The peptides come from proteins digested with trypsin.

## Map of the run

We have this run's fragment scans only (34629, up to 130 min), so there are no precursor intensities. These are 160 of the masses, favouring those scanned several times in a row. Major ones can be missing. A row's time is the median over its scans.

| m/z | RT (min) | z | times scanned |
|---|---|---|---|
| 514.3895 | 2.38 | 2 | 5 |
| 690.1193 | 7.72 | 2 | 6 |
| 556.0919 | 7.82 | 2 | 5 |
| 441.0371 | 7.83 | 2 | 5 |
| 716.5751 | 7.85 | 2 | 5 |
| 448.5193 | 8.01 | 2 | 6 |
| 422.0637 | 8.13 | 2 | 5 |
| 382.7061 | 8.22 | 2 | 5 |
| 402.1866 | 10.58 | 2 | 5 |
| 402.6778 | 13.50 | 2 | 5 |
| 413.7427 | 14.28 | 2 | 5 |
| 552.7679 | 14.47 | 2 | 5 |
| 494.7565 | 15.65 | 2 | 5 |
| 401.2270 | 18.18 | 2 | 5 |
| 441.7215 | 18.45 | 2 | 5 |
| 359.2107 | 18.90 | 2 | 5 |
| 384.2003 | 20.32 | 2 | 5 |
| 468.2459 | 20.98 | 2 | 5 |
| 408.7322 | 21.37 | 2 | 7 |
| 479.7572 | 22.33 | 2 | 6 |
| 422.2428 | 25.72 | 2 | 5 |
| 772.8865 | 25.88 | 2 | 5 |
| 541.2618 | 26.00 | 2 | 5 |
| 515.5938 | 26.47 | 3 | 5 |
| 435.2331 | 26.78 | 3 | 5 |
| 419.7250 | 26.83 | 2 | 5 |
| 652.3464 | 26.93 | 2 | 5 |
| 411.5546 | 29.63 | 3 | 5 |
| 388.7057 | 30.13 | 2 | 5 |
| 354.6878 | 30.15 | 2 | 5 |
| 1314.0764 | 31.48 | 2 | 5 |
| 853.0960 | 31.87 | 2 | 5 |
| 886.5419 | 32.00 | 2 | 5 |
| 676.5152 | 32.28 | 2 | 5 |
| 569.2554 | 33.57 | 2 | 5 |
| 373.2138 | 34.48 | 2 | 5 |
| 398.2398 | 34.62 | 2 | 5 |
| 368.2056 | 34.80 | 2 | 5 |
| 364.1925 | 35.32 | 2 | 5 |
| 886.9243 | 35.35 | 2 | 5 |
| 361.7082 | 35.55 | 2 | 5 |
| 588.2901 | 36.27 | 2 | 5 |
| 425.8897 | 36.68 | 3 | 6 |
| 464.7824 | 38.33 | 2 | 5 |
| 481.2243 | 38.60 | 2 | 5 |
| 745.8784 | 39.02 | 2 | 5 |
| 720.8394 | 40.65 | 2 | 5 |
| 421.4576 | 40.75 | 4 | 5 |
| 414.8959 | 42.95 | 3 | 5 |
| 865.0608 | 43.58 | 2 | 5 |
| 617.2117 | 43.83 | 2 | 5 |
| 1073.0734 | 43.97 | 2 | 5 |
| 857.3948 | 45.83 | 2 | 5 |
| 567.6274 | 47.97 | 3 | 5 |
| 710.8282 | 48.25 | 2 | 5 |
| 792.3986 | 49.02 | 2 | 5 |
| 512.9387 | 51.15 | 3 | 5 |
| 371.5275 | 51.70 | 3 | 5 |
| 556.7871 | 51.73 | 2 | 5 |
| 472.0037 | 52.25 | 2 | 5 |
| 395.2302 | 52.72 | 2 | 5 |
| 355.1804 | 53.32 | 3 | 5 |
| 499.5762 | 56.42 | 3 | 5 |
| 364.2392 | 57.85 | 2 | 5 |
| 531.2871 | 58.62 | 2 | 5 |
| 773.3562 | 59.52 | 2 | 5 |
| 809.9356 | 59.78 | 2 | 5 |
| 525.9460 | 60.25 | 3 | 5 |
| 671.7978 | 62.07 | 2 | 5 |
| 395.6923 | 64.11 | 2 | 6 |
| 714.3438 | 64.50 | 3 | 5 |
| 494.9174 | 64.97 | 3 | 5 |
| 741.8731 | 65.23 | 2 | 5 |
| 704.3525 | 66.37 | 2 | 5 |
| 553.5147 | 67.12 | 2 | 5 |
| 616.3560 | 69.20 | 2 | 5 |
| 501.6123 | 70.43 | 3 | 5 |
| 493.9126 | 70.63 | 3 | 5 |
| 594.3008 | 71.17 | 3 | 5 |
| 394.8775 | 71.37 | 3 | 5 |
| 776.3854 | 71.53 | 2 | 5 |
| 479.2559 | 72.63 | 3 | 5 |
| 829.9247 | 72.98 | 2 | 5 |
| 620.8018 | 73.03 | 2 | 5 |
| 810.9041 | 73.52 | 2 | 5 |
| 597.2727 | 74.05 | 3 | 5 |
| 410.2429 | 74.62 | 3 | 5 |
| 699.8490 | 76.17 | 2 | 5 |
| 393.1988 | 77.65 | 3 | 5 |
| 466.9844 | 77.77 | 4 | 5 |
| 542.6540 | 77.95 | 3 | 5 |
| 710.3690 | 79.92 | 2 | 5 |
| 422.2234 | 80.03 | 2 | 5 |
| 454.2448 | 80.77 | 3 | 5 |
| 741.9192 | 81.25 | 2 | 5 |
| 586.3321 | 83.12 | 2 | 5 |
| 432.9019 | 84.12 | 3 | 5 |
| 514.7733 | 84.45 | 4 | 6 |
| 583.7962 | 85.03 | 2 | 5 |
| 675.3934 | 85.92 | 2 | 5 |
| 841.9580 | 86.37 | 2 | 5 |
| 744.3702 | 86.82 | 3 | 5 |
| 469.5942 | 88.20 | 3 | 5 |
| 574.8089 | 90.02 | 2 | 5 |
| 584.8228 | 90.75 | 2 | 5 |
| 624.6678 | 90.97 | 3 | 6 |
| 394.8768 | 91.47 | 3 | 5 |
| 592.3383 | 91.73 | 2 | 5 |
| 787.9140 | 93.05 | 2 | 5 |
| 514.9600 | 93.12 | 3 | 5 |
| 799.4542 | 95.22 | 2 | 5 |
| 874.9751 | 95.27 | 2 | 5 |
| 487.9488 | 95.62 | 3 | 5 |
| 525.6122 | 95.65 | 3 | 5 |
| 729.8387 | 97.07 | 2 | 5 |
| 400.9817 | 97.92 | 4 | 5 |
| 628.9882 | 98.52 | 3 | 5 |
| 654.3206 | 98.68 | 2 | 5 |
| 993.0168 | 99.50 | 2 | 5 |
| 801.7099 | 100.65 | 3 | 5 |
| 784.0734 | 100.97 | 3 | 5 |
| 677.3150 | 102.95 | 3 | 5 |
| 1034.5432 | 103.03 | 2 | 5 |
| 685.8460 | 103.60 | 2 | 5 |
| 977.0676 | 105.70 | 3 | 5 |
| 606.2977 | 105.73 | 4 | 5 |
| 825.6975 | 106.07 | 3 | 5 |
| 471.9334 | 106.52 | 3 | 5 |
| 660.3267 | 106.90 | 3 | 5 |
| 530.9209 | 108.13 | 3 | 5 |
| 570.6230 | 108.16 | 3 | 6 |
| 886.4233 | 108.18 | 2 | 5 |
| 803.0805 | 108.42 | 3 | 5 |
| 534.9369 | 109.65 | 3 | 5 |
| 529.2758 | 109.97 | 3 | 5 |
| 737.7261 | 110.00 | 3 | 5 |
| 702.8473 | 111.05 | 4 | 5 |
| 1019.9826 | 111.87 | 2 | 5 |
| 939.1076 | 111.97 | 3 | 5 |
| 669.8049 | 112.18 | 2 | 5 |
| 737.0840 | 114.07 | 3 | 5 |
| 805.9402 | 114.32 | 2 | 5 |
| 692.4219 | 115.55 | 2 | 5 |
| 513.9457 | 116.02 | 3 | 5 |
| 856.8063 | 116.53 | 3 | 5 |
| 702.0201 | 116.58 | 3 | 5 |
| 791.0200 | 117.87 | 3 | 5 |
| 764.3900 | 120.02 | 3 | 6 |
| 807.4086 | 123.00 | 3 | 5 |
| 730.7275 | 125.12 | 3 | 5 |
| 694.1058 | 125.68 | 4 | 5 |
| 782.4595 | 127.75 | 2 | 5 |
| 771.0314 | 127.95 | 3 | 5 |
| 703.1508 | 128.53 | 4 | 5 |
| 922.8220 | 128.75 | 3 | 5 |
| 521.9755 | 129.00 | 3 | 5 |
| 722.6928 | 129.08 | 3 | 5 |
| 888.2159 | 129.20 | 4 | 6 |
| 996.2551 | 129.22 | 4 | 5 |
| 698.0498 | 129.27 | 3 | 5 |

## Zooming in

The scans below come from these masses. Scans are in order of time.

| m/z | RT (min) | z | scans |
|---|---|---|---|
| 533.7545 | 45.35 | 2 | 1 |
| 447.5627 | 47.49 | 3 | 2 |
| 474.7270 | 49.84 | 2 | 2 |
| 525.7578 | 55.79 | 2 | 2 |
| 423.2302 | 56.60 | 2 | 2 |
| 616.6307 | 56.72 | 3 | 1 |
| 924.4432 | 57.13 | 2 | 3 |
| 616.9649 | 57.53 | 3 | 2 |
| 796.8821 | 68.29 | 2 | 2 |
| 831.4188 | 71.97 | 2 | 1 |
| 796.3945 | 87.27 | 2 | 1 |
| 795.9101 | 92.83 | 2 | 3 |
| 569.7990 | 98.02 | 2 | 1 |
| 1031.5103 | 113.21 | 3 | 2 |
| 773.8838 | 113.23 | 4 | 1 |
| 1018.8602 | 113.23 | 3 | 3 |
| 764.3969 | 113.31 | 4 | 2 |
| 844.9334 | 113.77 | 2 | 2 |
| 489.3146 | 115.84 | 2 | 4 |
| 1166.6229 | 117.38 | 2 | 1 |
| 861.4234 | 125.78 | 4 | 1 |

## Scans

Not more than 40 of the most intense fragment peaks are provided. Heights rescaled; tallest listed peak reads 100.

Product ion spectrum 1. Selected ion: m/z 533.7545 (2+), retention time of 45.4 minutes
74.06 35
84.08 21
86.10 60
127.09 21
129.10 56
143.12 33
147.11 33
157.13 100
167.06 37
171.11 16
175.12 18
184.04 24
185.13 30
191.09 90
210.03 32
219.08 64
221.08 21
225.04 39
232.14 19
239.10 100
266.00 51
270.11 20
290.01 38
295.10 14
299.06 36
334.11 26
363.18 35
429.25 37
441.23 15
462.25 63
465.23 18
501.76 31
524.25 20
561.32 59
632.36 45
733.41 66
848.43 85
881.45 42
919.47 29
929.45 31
Interpreted peaks: [(191.09, "a2"), (848.43, "y8"), (733.41, "y7"), (219.08, "b2"), (462.25, "y4"), (561.32, "y5"), (632.36, "y6"), (363.18, "y3"), (74.06, "immonium T"), (501.76, "prec-CH4SO++"), (919.47, "y9"), (334.11, "b3"), (270.11, "b3-CH4SO"), (232.14, "y2"), (175.12, "y1")]
Best hit: M(+15.99)ADTAVVMGR, 0.99

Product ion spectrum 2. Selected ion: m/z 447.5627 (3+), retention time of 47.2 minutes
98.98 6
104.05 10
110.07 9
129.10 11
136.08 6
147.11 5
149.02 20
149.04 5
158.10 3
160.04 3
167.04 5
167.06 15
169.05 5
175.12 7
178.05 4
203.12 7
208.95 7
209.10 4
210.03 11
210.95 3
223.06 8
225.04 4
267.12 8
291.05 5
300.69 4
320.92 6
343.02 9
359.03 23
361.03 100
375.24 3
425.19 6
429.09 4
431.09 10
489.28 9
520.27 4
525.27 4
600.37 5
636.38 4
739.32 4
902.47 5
Interpreted peaks: [(104.05, "immonium M"), (489.28, "y4"), (110.07, "immonium H"), (175.12, "y1"), (203.12, "a2"), (902.47, "y8"), (520.27, "y9++"), (739.32, "b7"), (375.24, "y3")]
Best hit: MVAHNGEINTVR, 0.99

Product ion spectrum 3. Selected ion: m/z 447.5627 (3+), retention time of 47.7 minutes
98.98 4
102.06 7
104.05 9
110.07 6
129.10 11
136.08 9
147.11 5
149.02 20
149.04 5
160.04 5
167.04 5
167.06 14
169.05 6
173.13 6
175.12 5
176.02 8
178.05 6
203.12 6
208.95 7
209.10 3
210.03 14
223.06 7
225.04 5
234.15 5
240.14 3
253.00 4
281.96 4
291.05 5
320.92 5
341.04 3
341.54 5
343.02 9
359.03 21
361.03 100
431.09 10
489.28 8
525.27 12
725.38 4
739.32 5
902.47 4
Same precursor as scan 2 and at about the same time. The peaks in common include scan 2's b7, y1, y4 and y8.
Interpreted peaks: [(104.05, "immonium M"), (489.28, "y4"), (102.06, "immonium E"), (110.07, "immonium H"), (203.12, "a2"), (175.12, "y1"), (739.32, "b7"), (902.47, "y8")]
Best hit: MVAHNGEINTVR, 0.90

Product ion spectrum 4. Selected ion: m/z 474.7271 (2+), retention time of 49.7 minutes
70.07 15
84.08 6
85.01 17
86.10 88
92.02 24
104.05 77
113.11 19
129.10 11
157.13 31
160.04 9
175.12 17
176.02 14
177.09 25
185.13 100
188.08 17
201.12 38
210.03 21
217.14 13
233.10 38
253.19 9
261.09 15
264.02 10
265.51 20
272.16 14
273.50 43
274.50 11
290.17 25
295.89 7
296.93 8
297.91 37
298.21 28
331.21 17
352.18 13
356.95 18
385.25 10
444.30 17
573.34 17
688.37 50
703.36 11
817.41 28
Interpreted peaks: [(86.10, "immonium L/I"), (104.05, "immonium M"), (688.37, "y6"), (233.10, "a2"), (817.41, "y7"), (331.21, "y3"), (573.34, "y5"), (444.30, "y4"), (175.12, "y1"), (261.09, "b2")]
Best hit: MEDEIGVR, 0.99

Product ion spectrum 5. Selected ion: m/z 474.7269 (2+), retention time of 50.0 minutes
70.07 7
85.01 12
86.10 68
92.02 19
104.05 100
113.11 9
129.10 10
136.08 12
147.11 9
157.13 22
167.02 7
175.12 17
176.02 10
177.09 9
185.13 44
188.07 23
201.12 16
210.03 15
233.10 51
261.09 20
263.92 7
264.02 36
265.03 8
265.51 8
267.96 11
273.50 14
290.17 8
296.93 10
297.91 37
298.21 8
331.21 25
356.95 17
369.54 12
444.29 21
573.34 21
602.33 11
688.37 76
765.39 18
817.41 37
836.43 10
The same precursor as scan 4 and at about the same time. Shared peaks include that scan's b2, y1, y3, y4, y5, y6 and y7.
Interpreted peaks: [(104.05, "immonium M"), (688.37, "y6"), (86.10, "immonium L/I"), (233.10, "a2"), (817.41, "y7"), (331.21, "y3"), (573.34, "y5"), (444.29, "y4"), (261.09, "b2"), (175.12, "y1")]
Best hit: MEDEIGVR, 0.99

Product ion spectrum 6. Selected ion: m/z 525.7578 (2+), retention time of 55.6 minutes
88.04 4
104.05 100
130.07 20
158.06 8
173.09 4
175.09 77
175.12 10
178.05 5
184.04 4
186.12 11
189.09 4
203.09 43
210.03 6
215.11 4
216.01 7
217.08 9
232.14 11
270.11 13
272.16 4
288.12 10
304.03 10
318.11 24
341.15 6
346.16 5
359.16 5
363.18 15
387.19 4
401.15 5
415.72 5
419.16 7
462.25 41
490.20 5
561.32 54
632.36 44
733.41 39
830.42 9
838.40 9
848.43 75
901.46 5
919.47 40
Compared with scan 1, this peptide measures about 15.99 Da lighter. Recurring here: that scan's y2, y3, y4, y5, y6, y7, y8 and y9. Shifted by that mass: that scan's b2 to 203.09, b3 to 318.11.
Interpreted peaks: [(104.05, "immonium M"), (175.09, "a2"), (848.43, "y8"), (561.32, "y5"), (632.36, "y6"), (203.09, "b2"), (462.25, "y4"), (919.47, "y9"), (733.41, "y7"), (318.11, "b3"), (363.18, "y3"), (270.11, "int. ADT-H2O"), (232.14, "y2"), (175.12, "y1"), (288.12, "int. ADT"), (830.42, "y8-H2O"), (217.08, "int. DT"), (419.16, "b4"), (401.15, "b4-H2O"), (490.20, "b5"), (901.46, "y9-H2O"), (415.72, "y8-H2O++"), (346.16, "y3-NH3"), (359.16, "int. ADTA"), (387.19, "int. DTAV"), (88.04, "immonium D"), (215.11, "y2-NH3"), (173.09, "int. TA"), (189.09, "int. DT-CO"), (272.16, "int. TAV")]
Best hit: MADTAVVMGR, 0.99

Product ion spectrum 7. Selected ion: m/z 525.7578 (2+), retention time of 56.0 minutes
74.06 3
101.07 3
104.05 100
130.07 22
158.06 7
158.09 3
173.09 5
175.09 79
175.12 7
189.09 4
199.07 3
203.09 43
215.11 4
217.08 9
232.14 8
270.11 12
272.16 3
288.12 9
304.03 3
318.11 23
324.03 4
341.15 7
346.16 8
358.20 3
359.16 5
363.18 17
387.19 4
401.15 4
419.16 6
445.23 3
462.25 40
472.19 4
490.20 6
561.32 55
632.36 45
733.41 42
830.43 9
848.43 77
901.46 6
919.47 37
Same precursor as scan 6 and at about the same time. Shared peaks include scan 6's y2, y3, y4, y5, y6, y7, y8 and y9.
Interpreted peaks: [(104.05, "immonium M"), (175.09, "a2"), (848.43, "y8"), (561.32, "y5"), (632.36, "y6"), (203.09, "b2"), (733.41, "y7"), (462.25, "y4"), (919.47, "y9"), (318.11, "b3"), (363.18, "y3"), (270.11, "int. ADT-H2O"), (288.12, "int. ADT"), (217.08, "int. DT"), (830.43, "y8-H2O"), (232.14, "y2"), (346.16, "y3-NH3"), (175.12, "y1"), (490.20, "b5"), (419.16, "b4"), (901.46, "y9-H2O"), (359.16, "int. ADTA"), (173.09, "int. TA"), (401.15, "b4-H2O"), (189.09, "int. DT-CO"), (387.19, "int. DTAV"), (215.11, "y2-NH3"), (472.19, "b5-H2O"), (74.06, "immonium T"), (199.07, "int. DT-H2O"), (272.16, "int. TAV"), (358.20, "y7-H2O++"), (445.23, "y4-NH3"), (158.09, "y1-NH3")]
Best hit: MADTAVVMGR, 0.99

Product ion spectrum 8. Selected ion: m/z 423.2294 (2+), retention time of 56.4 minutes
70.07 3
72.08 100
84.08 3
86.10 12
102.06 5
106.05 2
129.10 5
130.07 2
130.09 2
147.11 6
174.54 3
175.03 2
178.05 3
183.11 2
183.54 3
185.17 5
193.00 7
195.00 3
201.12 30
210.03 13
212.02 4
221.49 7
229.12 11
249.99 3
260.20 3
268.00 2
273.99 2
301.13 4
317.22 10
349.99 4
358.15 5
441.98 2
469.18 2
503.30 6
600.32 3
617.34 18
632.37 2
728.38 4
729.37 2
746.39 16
Interpreted peaks: [(72.08, "immonium V"), (201.12, "a2"), (617.34, "y5"), (746.39, "y6"), (86.10, "immonium L/I"), (229.12, "b2"), (317.22, "y3"), (503.30, "y4"), (147.11, "y1"), (129.10, "y1-H2O"), (358.15, "int. NWG"), (102.06, "immonium E"), (301.13, "int. NW"), (728.38, "y6-H2O"), (260.20, "y2"), (84.08, "immonium K-NH3"), (600.32, "y5-NH3"), (130.09, "y1-NH3")]
Best hit: VENWGLK, 0.99

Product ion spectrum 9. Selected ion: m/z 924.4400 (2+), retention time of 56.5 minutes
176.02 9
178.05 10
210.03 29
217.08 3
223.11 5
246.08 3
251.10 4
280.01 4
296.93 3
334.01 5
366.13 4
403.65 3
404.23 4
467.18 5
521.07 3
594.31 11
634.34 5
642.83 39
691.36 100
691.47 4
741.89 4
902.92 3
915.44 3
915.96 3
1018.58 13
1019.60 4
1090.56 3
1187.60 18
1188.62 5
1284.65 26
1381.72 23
Interpreted peaks: [(691.36, "y14++"), (642.83, "y13++"), (1284.65, "y13"), (1381.72, "y14"), (1187.60, "y12"), (594.31, "y12++"), (223.11, "a2"), (467.18, "b4"), (251.10, "b2"), (366.13, "b3"), (741.89, "y15++"), (404.23, "y4"), (217.08, "int. DT"), (915.44, "prec-H2O++"), (1090.56, "y11")]
Best hit: SYDTPPPGGESLKDTGAR, 0.90

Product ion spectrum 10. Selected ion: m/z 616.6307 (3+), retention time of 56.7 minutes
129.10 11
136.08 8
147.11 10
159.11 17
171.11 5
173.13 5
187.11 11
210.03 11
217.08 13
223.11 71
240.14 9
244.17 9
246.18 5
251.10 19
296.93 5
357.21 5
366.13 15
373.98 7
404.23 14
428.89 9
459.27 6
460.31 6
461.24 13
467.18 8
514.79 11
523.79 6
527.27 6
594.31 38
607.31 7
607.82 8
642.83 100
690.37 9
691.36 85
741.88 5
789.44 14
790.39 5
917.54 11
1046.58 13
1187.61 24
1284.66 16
The same neutral mass as scan 9, at another charge and at about the same time. The peaks in common include that scan's b4, y4, y12, y12++, y13, y13++, y14++ and y15++.
Interpreted peaks: [(642.83, "y13++"), (691.36, "y14++"), (223.11, "a2"), (594.31, "y12++"), (1187.61, "y12"), (251.10, "b2"), (1284.66, "y13"), (366.13, "b3"), (404.23, "y4"), (217.08, "int. DT"), (136.08, "immonium Y"), (467.18, "b4"), (790.39, "y16-H2O++"), (741.88, "y15++"), (357.21, "int. LKD")]
Best hit: SYDTPPPGGESLKDTGAR, 0.90
Apparently also in the isolation window: SVEKVDDLTVK (2+, m/z 616.84): y1 147.11, b2 187.11, y2 246.18, y4 460.31, y6 690.37, y7 789.44, y8 917.54, y9 1046.58

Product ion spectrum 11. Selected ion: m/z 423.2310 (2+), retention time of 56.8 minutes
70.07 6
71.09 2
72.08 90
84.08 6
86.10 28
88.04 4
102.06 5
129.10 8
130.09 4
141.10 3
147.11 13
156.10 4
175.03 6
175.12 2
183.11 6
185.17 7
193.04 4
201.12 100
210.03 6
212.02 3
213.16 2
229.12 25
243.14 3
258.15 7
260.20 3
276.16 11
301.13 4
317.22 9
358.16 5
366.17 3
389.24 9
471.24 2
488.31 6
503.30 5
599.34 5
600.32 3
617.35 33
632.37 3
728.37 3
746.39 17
Same precursor as scan 8 and at about the same time. Recurring here: scan 8's b2, y1, y2, y3, y4, y5 and y6.
Interpreted peaks: [(201.12, "a2"), (72.08, "immonium V"), (617.35, "y5"), (86.10, "immonium L/I"), (229.12, "b2"), (746.39, "y6"), (147.11, "y1"), (317.22, "y3"), (129.10, "y1-H2O"), (84.08, "immonium K-NH3"), (102.06, "immonium E"), (358.16, "int. NWG"), (503.30, "y4"), (130.09, "y1-NH3"), (301.13, "int. NW"), (728.37, "y6-H2O"), (260.20, "y2"), (600.32, "y5-NH3")]
Best hit: VENWGLK, 0.99

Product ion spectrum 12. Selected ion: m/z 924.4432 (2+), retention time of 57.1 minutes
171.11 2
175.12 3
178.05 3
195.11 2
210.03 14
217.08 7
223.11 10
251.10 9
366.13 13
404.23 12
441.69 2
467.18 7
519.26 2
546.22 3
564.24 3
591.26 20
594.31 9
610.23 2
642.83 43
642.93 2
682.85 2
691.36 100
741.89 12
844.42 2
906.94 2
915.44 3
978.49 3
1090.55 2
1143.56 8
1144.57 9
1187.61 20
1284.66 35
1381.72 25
The same neutral mass as scan 10, at another charge and at about the same time. Recurring here: that scan's b4, y4, y12, y12++, y13, y13++, y14++ and y15++.
Interpreted peaks: [(691.36, "y14++"), (642.83, "y13++"), (1284.66, "y13"), (1381.72, "y14"), (1187.61, "y12"), (366.13, "b3"), (404.23, "y4"), (741.89, "y15++"), (223.11, "a2"), (594.31, "y12++"), (251.10, "b2"), (217.08, "int. DT"), (467.18, "b4"), (546.22, "b5-H2O"), (915.44, "prec-H2O++"), (564.24, "b5"), (175.12, "y1"), (682.85, "y14-NH3++"), (195.11, "int. PP"), (1090.55, "y11"), (519.26, "y5")]
Best hit: SYDTPPPGGESLKDTGAR, 0.99

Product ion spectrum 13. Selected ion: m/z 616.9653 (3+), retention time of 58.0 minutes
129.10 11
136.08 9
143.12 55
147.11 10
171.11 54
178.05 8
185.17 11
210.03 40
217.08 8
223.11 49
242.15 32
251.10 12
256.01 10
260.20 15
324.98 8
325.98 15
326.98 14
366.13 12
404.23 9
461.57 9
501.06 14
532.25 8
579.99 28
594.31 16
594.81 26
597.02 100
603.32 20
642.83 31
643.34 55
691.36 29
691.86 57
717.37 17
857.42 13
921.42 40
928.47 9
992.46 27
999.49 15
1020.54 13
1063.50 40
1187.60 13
Interpreted peaks: [(691.86, "y14++ M+1"), (643.34, "y13++ M+1"), (223.11, "a2"), (642.83, "y13++"), (691.36, "y14++"), (594.81, "y12++ M+1"), (594.31, "y12++"), (251.10, "b2"), (366.13, "b3"), (136.08, "immonium Y"), (404.23, "y4")]
Best hit: SYDTPPPGGESLKDTGAR with an M+1 precursor, 0.90

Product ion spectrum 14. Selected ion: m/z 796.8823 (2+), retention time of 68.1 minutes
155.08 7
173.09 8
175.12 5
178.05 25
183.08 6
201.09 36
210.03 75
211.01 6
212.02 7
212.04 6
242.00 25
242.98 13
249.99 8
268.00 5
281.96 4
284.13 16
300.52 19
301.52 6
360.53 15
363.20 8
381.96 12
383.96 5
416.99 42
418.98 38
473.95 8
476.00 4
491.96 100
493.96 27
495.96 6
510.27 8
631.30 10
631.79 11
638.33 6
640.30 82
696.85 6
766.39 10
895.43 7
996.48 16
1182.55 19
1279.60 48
Interpreted peaks: [(640.30, "y11++"), (1279.60, "y11"), (201.09, "b2"), (1182.55, "y10"), (996.48, "y8"), (284.13, "int. PGE"), (631.79, "y11-NH3++"), (631.30, "y11-H2O++"), (766.39, "y6"), (363.20, "y3"), (510.27, "y4"), (173.09, "a2"), (895.43, "y7"), (183.08, "b2-H2O"), (696.85, "y12++"), (638.33, "y5"), (175.12, "y1")]
Best hit: EALPGETEQQFSTR, 0.99

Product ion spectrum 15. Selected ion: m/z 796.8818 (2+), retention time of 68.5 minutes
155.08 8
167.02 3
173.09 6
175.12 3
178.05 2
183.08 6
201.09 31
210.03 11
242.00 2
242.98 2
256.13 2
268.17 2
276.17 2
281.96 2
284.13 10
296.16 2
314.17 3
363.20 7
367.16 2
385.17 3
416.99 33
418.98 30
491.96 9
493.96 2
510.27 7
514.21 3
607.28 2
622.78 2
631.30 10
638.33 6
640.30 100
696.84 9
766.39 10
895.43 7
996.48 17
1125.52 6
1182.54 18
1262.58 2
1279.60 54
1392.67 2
The same precursor as scan 14 and at about the same time. The peaks in common include scan 14's y5, y6, y7, y8, y10, y11, y11++ and y12++.
Interpreted peaks: [(640.30, "y11++"), (1279.60, "y11"), (201.09, "b2"), (1182.54, "y10"), (996.48, "y8"), (766.39, "y6"), (284.13, "int. PGE"), (631.30, "y11-H2O++"), (696.84, "y12++"), (155.08, "int. PG"), (363.20, "y3"), (895.43, "y7"), (510.27, "y4"), (1125.52, "y9"), (173.09, "a2"), (638.33, "y5"), (183.08, "b2-H2O"), (514.21, "int. PGETE"), (385.17, "int. PGET"), (314.17, "b3"), (175.12, "y1"), (276.17, "y2"), (268.17, "int. LPG"), (296.16, "b3-H2O"), (1262.58, "y11-NH3"), (1392.67, "y12")]
Best hit: EALPGETEQQFSTR, 0.99

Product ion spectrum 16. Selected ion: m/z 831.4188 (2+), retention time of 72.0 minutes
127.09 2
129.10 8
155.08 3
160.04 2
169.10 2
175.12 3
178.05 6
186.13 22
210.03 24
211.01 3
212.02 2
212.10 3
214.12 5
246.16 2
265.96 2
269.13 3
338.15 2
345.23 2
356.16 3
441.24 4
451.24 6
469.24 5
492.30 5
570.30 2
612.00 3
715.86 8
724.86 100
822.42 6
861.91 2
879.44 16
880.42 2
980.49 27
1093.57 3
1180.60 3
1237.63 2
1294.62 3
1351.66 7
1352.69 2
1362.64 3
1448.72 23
Interpreted peaks: [(724.86, "y15++"), (980.49, "y9"), (1448.72, "y15"), (186.13, "a2"), (879.44, "y8"), (715.86, "y15-H2O++"), (1351.66, "y14"), (822.42, "y7"), (214.12, "b2"), (492.30, "y4"), (469.24, "int. PGGGSI"), (269.13, "int. PGGG"), (1093.57, "y10"), (155.08, "int. PG"), (1180.60, "y11"), (175.12, "y1"), (212.10, "int. PGG"), (356.16, "int. PGGGS"), (1237.63, "y12"), (246.16, "y2"), (345.23, "y3"), (127.09, "int. PG-CO")]
Best hit: NVPGGGSITGSNEFVAR, 0.99

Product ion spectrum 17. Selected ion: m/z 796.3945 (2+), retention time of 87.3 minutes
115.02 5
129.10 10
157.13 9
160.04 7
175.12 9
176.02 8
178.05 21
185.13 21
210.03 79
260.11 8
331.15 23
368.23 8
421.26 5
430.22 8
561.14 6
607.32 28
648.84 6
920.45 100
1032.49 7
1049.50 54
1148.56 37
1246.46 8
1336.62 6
Interpreted peaks: [(920.45, "y8"), (1049.50, "y9"), (1148.56, "y10"), (607.32, "y5"), (331.15, "int. AAGM"), (185.13, "b2"), (175.12, "y1"), (157.13, "a2"), (260.11, "int. AGM"), (1336.62, "y12"), (421.26, "y3")]
Best hit: IAAGMVEPTDGEVFR, 0.99

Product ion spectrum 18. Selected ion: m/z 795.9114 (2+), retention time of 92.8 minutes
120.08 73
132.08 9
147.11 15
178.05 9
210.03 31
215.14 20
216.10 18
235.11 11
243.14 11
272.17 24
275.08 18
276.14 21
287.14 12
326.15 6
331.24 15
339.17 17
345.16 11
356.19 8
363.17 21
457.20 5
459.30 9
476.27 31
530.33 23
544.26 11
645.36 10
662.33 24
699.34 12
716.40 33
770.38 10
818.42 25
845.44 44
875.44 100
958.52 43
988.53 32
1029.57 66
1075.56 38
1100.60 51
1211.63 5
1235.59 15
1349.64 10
Interpreted peaks: [(875.44, "b9"), (120.08, "immonium F"), (1029.57, "y10"), (1100.60, "y11"), (845.44, "y8"), (958.52, "y9"), (716.40, "y7"), (530.33, "y5"), (276.14, "b3"), (363.17, "b4"), (215.14, "int. LE-CO"), (216.10, "int. SQ"), (331.24, "y3"), (147.11, "y1"), (287.14, "int. SQA"), (345.16, "b4-H2O"), (243.14, "int. LE"), (235.11, "int. FS"), (544.26, "b6-H2O"), (645.36, "y6"), (459.30, "y4"), (1211.63, "y12-NH3")]
Best hit: GAFSQAALEADAQAIK, 0.99

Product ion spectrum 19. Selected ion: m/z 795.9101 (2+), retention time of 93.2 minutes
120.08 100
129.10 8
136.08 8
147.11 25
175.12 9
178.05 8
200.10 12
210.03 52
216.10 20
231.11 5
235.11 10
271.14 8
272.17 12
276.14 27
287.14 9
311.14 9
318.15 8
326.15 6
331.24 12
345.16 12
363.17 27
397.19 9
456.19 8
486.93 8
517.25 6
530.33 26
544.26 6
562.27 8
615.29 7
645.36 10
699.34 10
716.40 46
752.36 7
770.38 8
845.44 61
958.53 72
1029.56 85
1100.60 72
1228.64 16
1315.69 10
Same precursor as scan 18 and at about the same time. Recurring here: scan 18's y3, y5, y6, y7, y8, y9, y10 and y11.
Interpreted peaks: [(120.08, "immonium F"), (1029.56, "y10"), (958.53, "y9"), (1100.60, "y11"), (845.44, "y8"), (716.40, "y7"), (276.14, "b3"), (363.17, "b4"), (530.33, "y5"), (147.11, "y1"), (216.10, "int. SQ"), (1228.64, "y12"), (331.24, "y3"), (200.10, "int. QA"), (345.16, "b4-H2O"), (645.36, "y6"), (1315.69, "y13"), (235.11, "int. FS"), (287.14, "int. SQA"), (129.10, "y1-H2O"), (562.27, "b6"), (271.14, "int. QAA"), (615.29, "b7-H2O"), (544.26, "b6-H2O")]
Best hit: GAFSQAALEADAQAIK, 0.99

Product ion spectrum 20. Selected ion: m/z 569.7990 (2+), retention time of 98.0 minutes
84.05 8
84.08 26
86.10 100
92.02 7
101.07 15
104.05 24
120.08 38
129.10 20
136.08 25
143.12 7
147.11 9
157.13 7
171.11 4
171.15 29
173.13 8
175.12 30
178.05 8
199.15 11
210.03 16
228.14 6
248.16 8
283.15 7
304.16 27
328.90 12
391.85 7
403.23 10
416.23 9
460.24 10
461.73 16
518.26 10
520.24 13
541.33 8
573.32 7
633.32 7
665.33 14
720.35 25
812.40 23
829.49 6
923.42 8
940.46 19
Interpreted peaks: [(86.10, "immonium L/I"), (120.08, "immonium F"), (175.12, "y1"), (171.15, "a2"), (812.40, "y6"), (940.46, "y7"), (461.73, "y7-H2O++"), (101.07, "immonium Q"), (665.33, "y5"), (199.15, "b2"), (403.23, "y3"), (518.26, "y4"), (923.42, "y7-NH3"), (84.05, "immonium Q-NH3"), (228.14, "int. VQ")]
Best hit: VVQFFDIDR, 0.99

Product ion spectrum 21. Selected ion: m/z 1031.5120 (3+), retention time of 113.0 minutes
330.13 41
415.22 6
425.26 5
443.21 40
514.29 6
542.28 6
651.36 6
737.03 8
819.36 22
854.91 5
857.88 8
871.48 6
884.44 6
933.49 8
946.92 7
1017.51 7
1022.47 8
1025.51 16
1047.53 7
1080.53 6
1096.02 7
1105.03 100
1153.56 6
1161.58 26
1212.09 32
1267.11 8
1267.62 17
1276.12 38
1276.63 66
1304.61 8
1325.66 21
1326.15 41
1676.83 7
Interpreted peaks: [(1105.03, "y19++"), (1276.63, "y22++ M+1"), (1326.15, "y23++ M+1"), (330.13, "b3"), (443.21, "b4"), (1276.12, "y22++"), (1212.09, "y21++"), (1161.58, "y20++"), (1325.66, "y23++"), (1267.62, "y22-NH3++"), (1025.51, "prec-H2O+++"), (857.88, "y14++"), (933.49, "y8"), (1267.11, "y22-H2O++"), (1047.53, "y9"), (1096.02, "y19-H2O++"), (415.22, "a4"), (651.36, "y5"), (542.28, "b5"), (514.29, "a5"), (425.26, "y3")]
Best hit: AEELVQTIPNAVIPQQFENPANPEIHR plus a potassium ion in place of a proton (+37.956 Da), site not determined, 0.40; else anything else, 0.60

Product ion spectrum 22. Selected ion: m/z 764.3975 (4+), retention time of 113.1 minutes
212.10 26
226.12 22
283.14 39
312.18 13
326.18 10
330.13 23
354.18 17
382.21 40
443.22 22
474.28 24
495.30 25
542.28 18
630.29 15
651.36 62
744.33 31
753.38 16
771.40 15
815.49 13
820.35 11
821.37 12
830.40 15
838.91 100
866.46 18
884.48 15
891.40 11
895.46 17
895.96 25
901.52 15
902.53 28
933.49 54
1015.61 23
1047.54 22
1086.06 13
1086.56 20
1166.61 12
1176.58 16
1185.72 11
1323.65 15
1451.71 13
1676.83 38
Interpreted peaks: [(838.91, "y14++"), (651.36, "y5"), (933.49, "y8"), (382.21, "int. PNAV"), (283.14, "int. PNA"), (1676.83, "y14"), (744.33, "int. PQQFEN"), (212.10, "int. PN"), (495.30, "int. PNAVI"), (895.96, "y15++ M+1"), (330.13, "b3"), (226.12, "int. PQ"), (1047.54, "y9"), (443.22, "b4"), (1086.56, "y19++ M+1"), (866.46, "b8-H2O"), (542.28, "b5"), (354.18, "int. PQQ"), (895.46, "y15++"), (753.38, "b7-H2O"), (1176.58, "y10"), (630.29, "int. PQQFE"), (1323.65, "y11"), (771.40, "b7"), (884.48, "b8"), (830.40, "y14-NH3++"), (1451.71, "y12"), (312.18, "y2"), (1086.06, "y19++"), (1166.61, "b11"), (326.18, "y5++")]
Best hit: AEELVQTIPNAVIPQQFENPANPEIHR, 0.99

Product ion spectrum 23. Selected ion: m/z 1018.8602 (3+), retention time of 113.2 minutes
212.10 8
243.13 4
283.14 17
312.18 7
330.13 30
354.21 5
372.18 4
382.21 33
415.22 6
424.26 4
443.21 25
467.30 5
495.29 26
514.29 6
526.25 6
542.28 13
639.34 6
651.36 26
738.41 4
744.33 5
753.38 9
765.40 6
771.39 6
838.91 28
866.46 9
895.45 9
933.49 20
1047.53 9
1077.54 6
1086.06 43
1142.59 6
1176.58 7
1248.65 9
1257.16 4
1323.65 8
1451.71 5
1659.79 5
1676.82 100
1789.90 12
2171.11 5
The same neutral mass as scan 22, in a different charge state and at about the same time. Recurring here: that scan's y9, y10, y11, y12, y14, y14++, y15++ and y19++.
Interpreted peaks: [(1676.82, "y14"), (1086.06, "y19++"), (382.21, "int. PNAV"), (330.13, "b3"), (838.91, "y14++"), (495.29, "int. PNAVI"), (651.36, "y5"), (443.21, "b4"), (933.49, "y8"), (283.14, "int. PNA"), (542.28, "b5"), (1789.90, "y15"), (1047.53, "y9"), (866.46, "b8-H2O"), (753.38, "b7-H2O"), (895.45, "y15++"), (1248.65, "b12-NH3"), (212.10, "int. PN"), (1323.65, "y11"), (312.18, "y2"), (1176.58, "y10"), (771.39, "b7"), (765.40, "y6"), (1142.59, "y20++"), (514.29, "a5"), (415.22, "a4"), (1659.79, "y14-NH3"), (2171.11, "y19"), (744.33, "int. PQQFEN"), (1451.71, "y12"), (372.18, "int. EEL"), (243.13, "int. EL"), (1257.16, "y22++")]
Best hit: AEELVQTIPNAVIPQQFENPANPEIHR, 0.99

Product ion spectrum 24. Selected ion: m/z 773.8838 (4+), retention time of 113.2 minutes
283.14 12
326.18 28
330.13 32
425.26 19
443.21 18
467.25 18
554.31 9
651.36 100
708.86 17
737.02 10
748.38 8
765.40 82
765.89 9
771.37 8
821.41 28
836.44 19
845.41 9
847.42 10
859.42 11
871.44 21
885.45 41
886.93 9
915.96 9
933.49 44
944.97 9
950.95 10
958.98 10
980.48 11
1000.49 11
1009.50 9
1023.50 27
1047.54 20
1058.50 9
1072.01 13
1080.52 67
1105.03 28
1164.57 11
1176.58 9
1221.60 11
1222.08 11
Interpreted peaks: none
Best hit: unknown

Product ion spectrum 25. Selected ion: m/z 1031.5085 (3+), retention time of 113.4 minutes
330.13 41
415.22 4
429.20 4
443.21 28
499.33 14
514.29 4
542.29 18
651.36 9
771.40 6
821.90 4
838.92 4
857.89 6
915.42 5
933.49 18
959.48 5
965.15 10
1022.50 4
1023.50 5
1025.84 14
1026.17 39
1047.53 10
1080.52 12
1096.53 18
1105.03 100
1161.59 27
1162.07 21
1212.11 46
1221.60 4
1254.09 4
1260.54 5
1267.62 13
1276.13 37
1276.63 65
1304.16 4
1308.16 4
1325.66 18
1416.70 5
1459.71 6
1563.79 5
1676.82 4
Interpreted peaks: none
Best hit: unidentified

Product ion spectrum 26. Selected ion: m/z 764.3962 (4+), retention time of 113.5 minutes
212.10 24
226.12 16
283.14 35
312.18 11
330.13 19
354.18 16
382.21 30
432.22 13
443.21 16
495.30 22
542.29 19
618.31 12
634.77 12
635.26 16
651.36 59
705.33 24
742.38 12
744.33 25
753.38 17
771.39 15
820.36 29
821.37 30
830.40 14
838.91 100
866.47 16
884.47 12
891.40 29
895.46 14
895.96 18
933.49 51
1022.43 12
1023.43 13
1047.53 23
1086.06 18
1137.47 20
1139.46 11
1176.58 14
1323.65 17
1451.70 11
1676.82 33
The same neutral mass as scan 23, at another charge and at about the same time. The peaks in common include scan 23's y9, y10, y11, y12, y14, y14++, y15++ and y19++.
Interpreted peaks: [(838.91, "y14++"), (651.36, "y5"), (933.49, "y8"), (283.14, "int. PNA"), (1676.82, "y14"), (382.21, "int. PNAV"), (744.33, "int. PQQFEN"), (212.10, "int. PN"), (1047.53, "y9"), (495.30, "int. PNAVI"), (542.29, "b5"), (330.13, "b3"), (895.96, "y15++ M+1"), (1086.06, "y19++"), (753.38, "b7-H2O"), (1323.65, "y11"), (443.21, "b4"), (354.18, "int. PQQ"), (226.12, "int. PQ"), (866.47, "b8-H2O"), (771.39, "b7"), (895.46, "y15++"), (830.40, "y14-NH3++"), (1176.58, "y10"), (884.47, "b8"), (1451.70, "y12"), (312.18, "y2")]
Best hit: AEELVQTIPNAVIPQQFENPANPEIHR, 0.99
Apparently also in the isolation window: MGYM(+15.99)HFGAQLDMADSWAGER (3+, m/z 763.65): y4 432.22, y5 618.31, y6 705.33, y7 820.36, y8 891.40, y9 1022.43, y10 1137.47

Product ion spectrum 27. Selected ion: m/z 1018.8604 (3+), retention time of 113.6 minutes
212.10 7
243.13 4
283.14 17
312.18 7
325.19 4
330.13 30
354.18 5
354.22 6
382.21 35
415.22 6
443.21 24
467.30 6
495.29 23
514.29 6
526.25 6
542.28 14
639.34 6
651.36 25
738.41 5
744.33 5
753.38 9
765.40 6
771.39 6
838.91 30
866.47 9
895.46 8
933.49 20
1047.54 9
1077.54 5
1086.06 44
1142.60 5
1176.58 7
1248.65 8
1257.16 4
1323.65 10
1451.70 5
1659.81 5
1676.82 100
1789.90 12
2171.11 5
Same precursor as scan 23 and at about the same time. Recurring here: that scan's y12, y14, y14++, y15, y15++, y19, y19++ and y20++.
Interpreted peaks: [(1676.82, "y14"), (1086.06, "y19++"), (382.21, "int. PNAV"), (330.13, "b3"), (838.91, "y14++"), (651.36, "y5"), (443.21, "b4"), (495.29, "int. PNAVI"), (933.49, "y8"), (283.14, "int. PNA"), (542.28, "b5"), (1789.90, "y15"), (1323.65, "y11"), (753.38, "b7-H2O"), (866.47, "b8-H2O"), (1047.54, "y9"), (1248.65, "b12-NH3"), (895.46, "y15++"), (312.18, "y2"), (212.10, "int. PN"), (1176.58, "y10"), (765.40, "y6"), (771.39, "b7"), (415.22, "a4"), (514.29, "a5"), (744.33, "int. PQQFEN"), (1142.60, "y20++"), (2171.11, "y19"), (1451.70, "y12"), (354.18, "int. PQQ"), (1659.81, "y14-NH3"), (325.19, "int. IPN"), (243.13, "int. EL")]
Best hit: AEELVQTIPNAVIPQQFENPANPEIHR, 0.99

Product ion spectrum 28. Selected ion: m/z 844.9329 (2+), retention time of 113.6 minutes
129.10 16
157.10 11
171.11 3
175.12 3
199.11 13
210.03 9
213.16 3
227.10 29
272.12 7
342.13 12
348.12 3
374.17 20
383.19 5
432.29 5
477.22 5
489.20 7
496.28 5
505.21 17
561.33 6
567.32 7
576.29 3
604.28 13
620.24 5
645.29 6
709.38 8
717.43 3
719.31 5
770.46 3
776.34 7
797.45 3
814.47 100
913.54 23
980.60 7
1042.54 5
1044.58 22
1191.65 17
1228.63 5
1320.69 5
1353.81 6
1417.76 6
Interpreted peaks: [(814.47, "y8"), (227.10, "int. PE"), (913.54, "y9"), (1044.58, "y10"), (374.17, "int. PEF"), (505.21, "int. PEFM"), (1191.65, "y11"), (129.10, "a2"), (199.11, "int. PE-CO"), (604.28, "int. PEFMV"), (342.13, "int. DPE"), (157.10, "b2"), (709.38, "y13++"), (567.32, "int. PGVELA"), (489.20, "int. DPEF"), (776.34, "b7"), (272.12, "b3"), (645.29, "b6"), (561.33, "y5"), (1417.76, "y13"), (383.19, "int. PGVE"), (1320.69, "y12"), (432.29, "y4"), (496.28, "int. PGVEL"), (717.43, "y7"), (797.45, "y8-NH3")]
Best hit: GVDPEFMVPGVELATK, 0.99

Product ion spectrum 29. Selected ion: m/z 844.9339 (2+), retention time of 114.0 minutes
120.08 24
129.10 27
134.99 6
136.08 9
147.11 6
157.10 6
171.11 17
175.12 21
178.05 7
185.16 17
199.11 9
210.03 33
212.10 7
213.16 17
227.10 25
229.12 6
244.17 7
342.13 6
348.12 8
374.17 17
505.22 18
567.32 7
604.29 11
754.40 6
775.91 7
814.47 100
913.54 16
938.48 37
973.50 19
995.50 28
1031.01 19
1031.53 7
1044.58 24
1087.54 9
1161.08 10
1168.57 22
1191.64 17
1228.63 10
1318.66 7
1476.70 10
The same precursor as scan 28 and at about the same time. The peaks in common include scan 28's b2, y8, y9, y10 and y11.
Interpreted peaks: [(814.47, "y8"), (129.10, "a2"), (120.08, "immonium F"), (1044.58, "y10"), (505.22, "int. PEFM"), (1191.64, "y11"), (374.17, "int. PEF"), (913.54, "y9"), (567.32, "int. PGVELA"), (342.13, "int. DPE"), (157.10, "b2"), (147.11, "y1")]
Best hit: GVDPEFMVPGVELATK, 0.90

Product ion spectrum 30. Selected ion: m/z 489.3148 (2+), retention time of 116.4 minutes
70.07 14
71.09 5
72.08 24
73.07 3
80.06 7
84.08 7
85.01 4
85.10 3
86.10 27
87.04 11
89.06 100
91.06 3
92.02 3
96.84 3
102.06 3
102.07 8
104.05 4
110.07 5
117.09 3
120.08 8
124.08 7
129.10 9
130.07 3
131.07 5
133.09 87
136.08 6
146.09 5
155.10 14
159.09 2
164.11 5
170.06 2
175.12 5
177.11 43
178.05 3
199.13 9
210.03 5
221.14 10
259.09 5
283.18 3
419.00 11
Interpreted peaks: none
Best hit: no peptide assigned

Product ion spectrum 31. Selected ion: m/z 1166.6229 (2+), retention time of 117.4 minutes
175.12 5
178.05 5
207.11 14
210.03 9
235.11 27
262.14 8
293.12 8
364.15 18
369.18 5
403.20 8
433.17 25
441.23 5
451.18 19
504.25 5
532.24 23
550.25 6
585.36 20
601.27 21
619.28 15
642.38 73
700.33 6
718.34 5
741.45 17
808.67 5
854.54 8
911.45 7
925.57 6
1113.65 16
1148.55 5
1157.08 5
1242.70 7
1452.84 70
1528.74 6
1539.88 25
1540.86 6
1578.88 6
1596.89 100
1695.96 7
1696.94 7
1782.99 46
Interpreted peaks: [(1596.89, "y16"), (642.38, "y6"), (1452.84, "y14"), (1782.99, "y18"), (235.11, "b2"), (1539.88, "y15"), (433.17, "b4-H2O"), (532.24, "b5-H2O"), (585.36, "y5"), (451.18, "b4"), (364.15, "b3"), (741.45, "y7"), (1113.65, "y11"), (619.28, "b6-H2O"), (207.11, "a2"), (293.12, "int. YE"), (854.54, "y8"), (262.14, "y2"), (1695.96, "y17"), (1242.70, "y12"), (925.57, "y9"), (550.25, "b5"), (1578.88, "y16-H2O"), (718.34, "b7-H2O"), (441.23, "int. PLET")]
Best hit: AYESVSVGSPLETSALVGPLIDK, 0.99

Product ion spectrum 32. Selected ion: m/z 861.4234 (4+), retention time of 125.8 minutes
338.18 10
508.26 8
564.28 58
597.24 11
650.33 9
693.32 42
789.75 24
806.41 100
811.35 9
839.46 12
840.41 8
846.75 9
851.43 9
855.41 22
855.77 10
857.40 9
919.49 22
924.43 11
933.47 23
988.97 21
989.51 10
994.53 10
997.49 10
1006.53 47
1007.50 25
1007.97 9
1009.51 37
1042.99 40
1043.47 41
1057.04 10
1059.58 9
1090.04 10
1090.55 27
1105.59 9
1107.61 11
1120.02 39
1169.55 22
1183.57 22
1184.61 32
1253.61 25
Interpreted peaks: [(806.41, "y6"), (564.28, "y4"), (1006.53, "y8"), (693.32, "y5"), (1042.99, "b20++"), (1120.02, "b22++"), (1009.51, "b10"), (1253.61, "b25-H2O++"), (919.49, "y7"), (1169.55, "b23++"), (338.18, "y2"), (989.51, "y8-NH3"), (1105.59, "y9"), (508.26, "b5")]
Best hit: GEAHLATDLTSEDMDALKDAPGVVSIIEPEYR, 0.90

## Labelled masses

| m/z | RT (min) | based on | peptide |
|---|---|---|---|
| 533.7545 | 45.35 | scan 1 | M(+15.99)ADTAVVMGR |
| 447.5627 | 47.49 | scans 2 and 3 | MVAHNGEINTVR |
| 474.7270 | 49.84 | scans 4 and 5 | MEDEIGVR |
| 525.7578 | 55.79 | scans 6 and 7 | MADTAVVMGR |
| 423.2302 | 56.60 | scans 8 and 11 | VENWGLK |
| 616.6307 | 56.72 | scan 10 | SYDTPPPGGESLKDTGAR |
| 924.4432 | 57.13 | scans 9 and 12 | SYDTPPPGGESLKDTGAR |
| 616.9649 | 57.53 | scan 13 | SYDTPPPGGESLKDTGAR with an M+1 precursor |
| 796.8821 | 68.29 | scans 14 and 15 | EALPGETEQQFSTR |
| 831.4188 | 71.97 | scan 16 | NVPGGGSITGSNEFVAR |
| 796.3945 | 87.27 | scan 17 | IAAGMVEPTDGEVFR |
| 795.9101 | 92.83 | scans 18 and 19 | GAFSQAALEADAQAIK |
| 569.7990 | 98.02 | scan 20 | VVQFFDIDR |
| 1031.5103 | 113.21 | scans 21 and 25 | AEELVQTIPNAVIPQQFENPANPEIHR with a potassium ion in place of a proton (+37.956 Da); the site is not settled (only a guess) |
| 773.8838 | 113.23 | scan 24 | unassigned |
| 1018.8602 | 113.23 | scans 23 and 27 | AEELVQTIPNAVIPQQFENPANPEIHR |
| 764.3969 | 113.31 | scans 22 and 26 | AEELVQTIPNAVIPQQFENPANPEIHR |
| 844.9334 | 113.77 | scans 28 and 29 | GVDPEFMVPGVELATK |
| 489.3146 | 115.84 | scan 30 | unassigned |
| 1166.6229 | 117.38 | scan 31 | AYESVSVGSPLETSALVGPLIDK |
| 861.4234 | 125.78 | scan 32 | GEAHLATDLTSEDMDALKDAPGVVSIIEPEYR |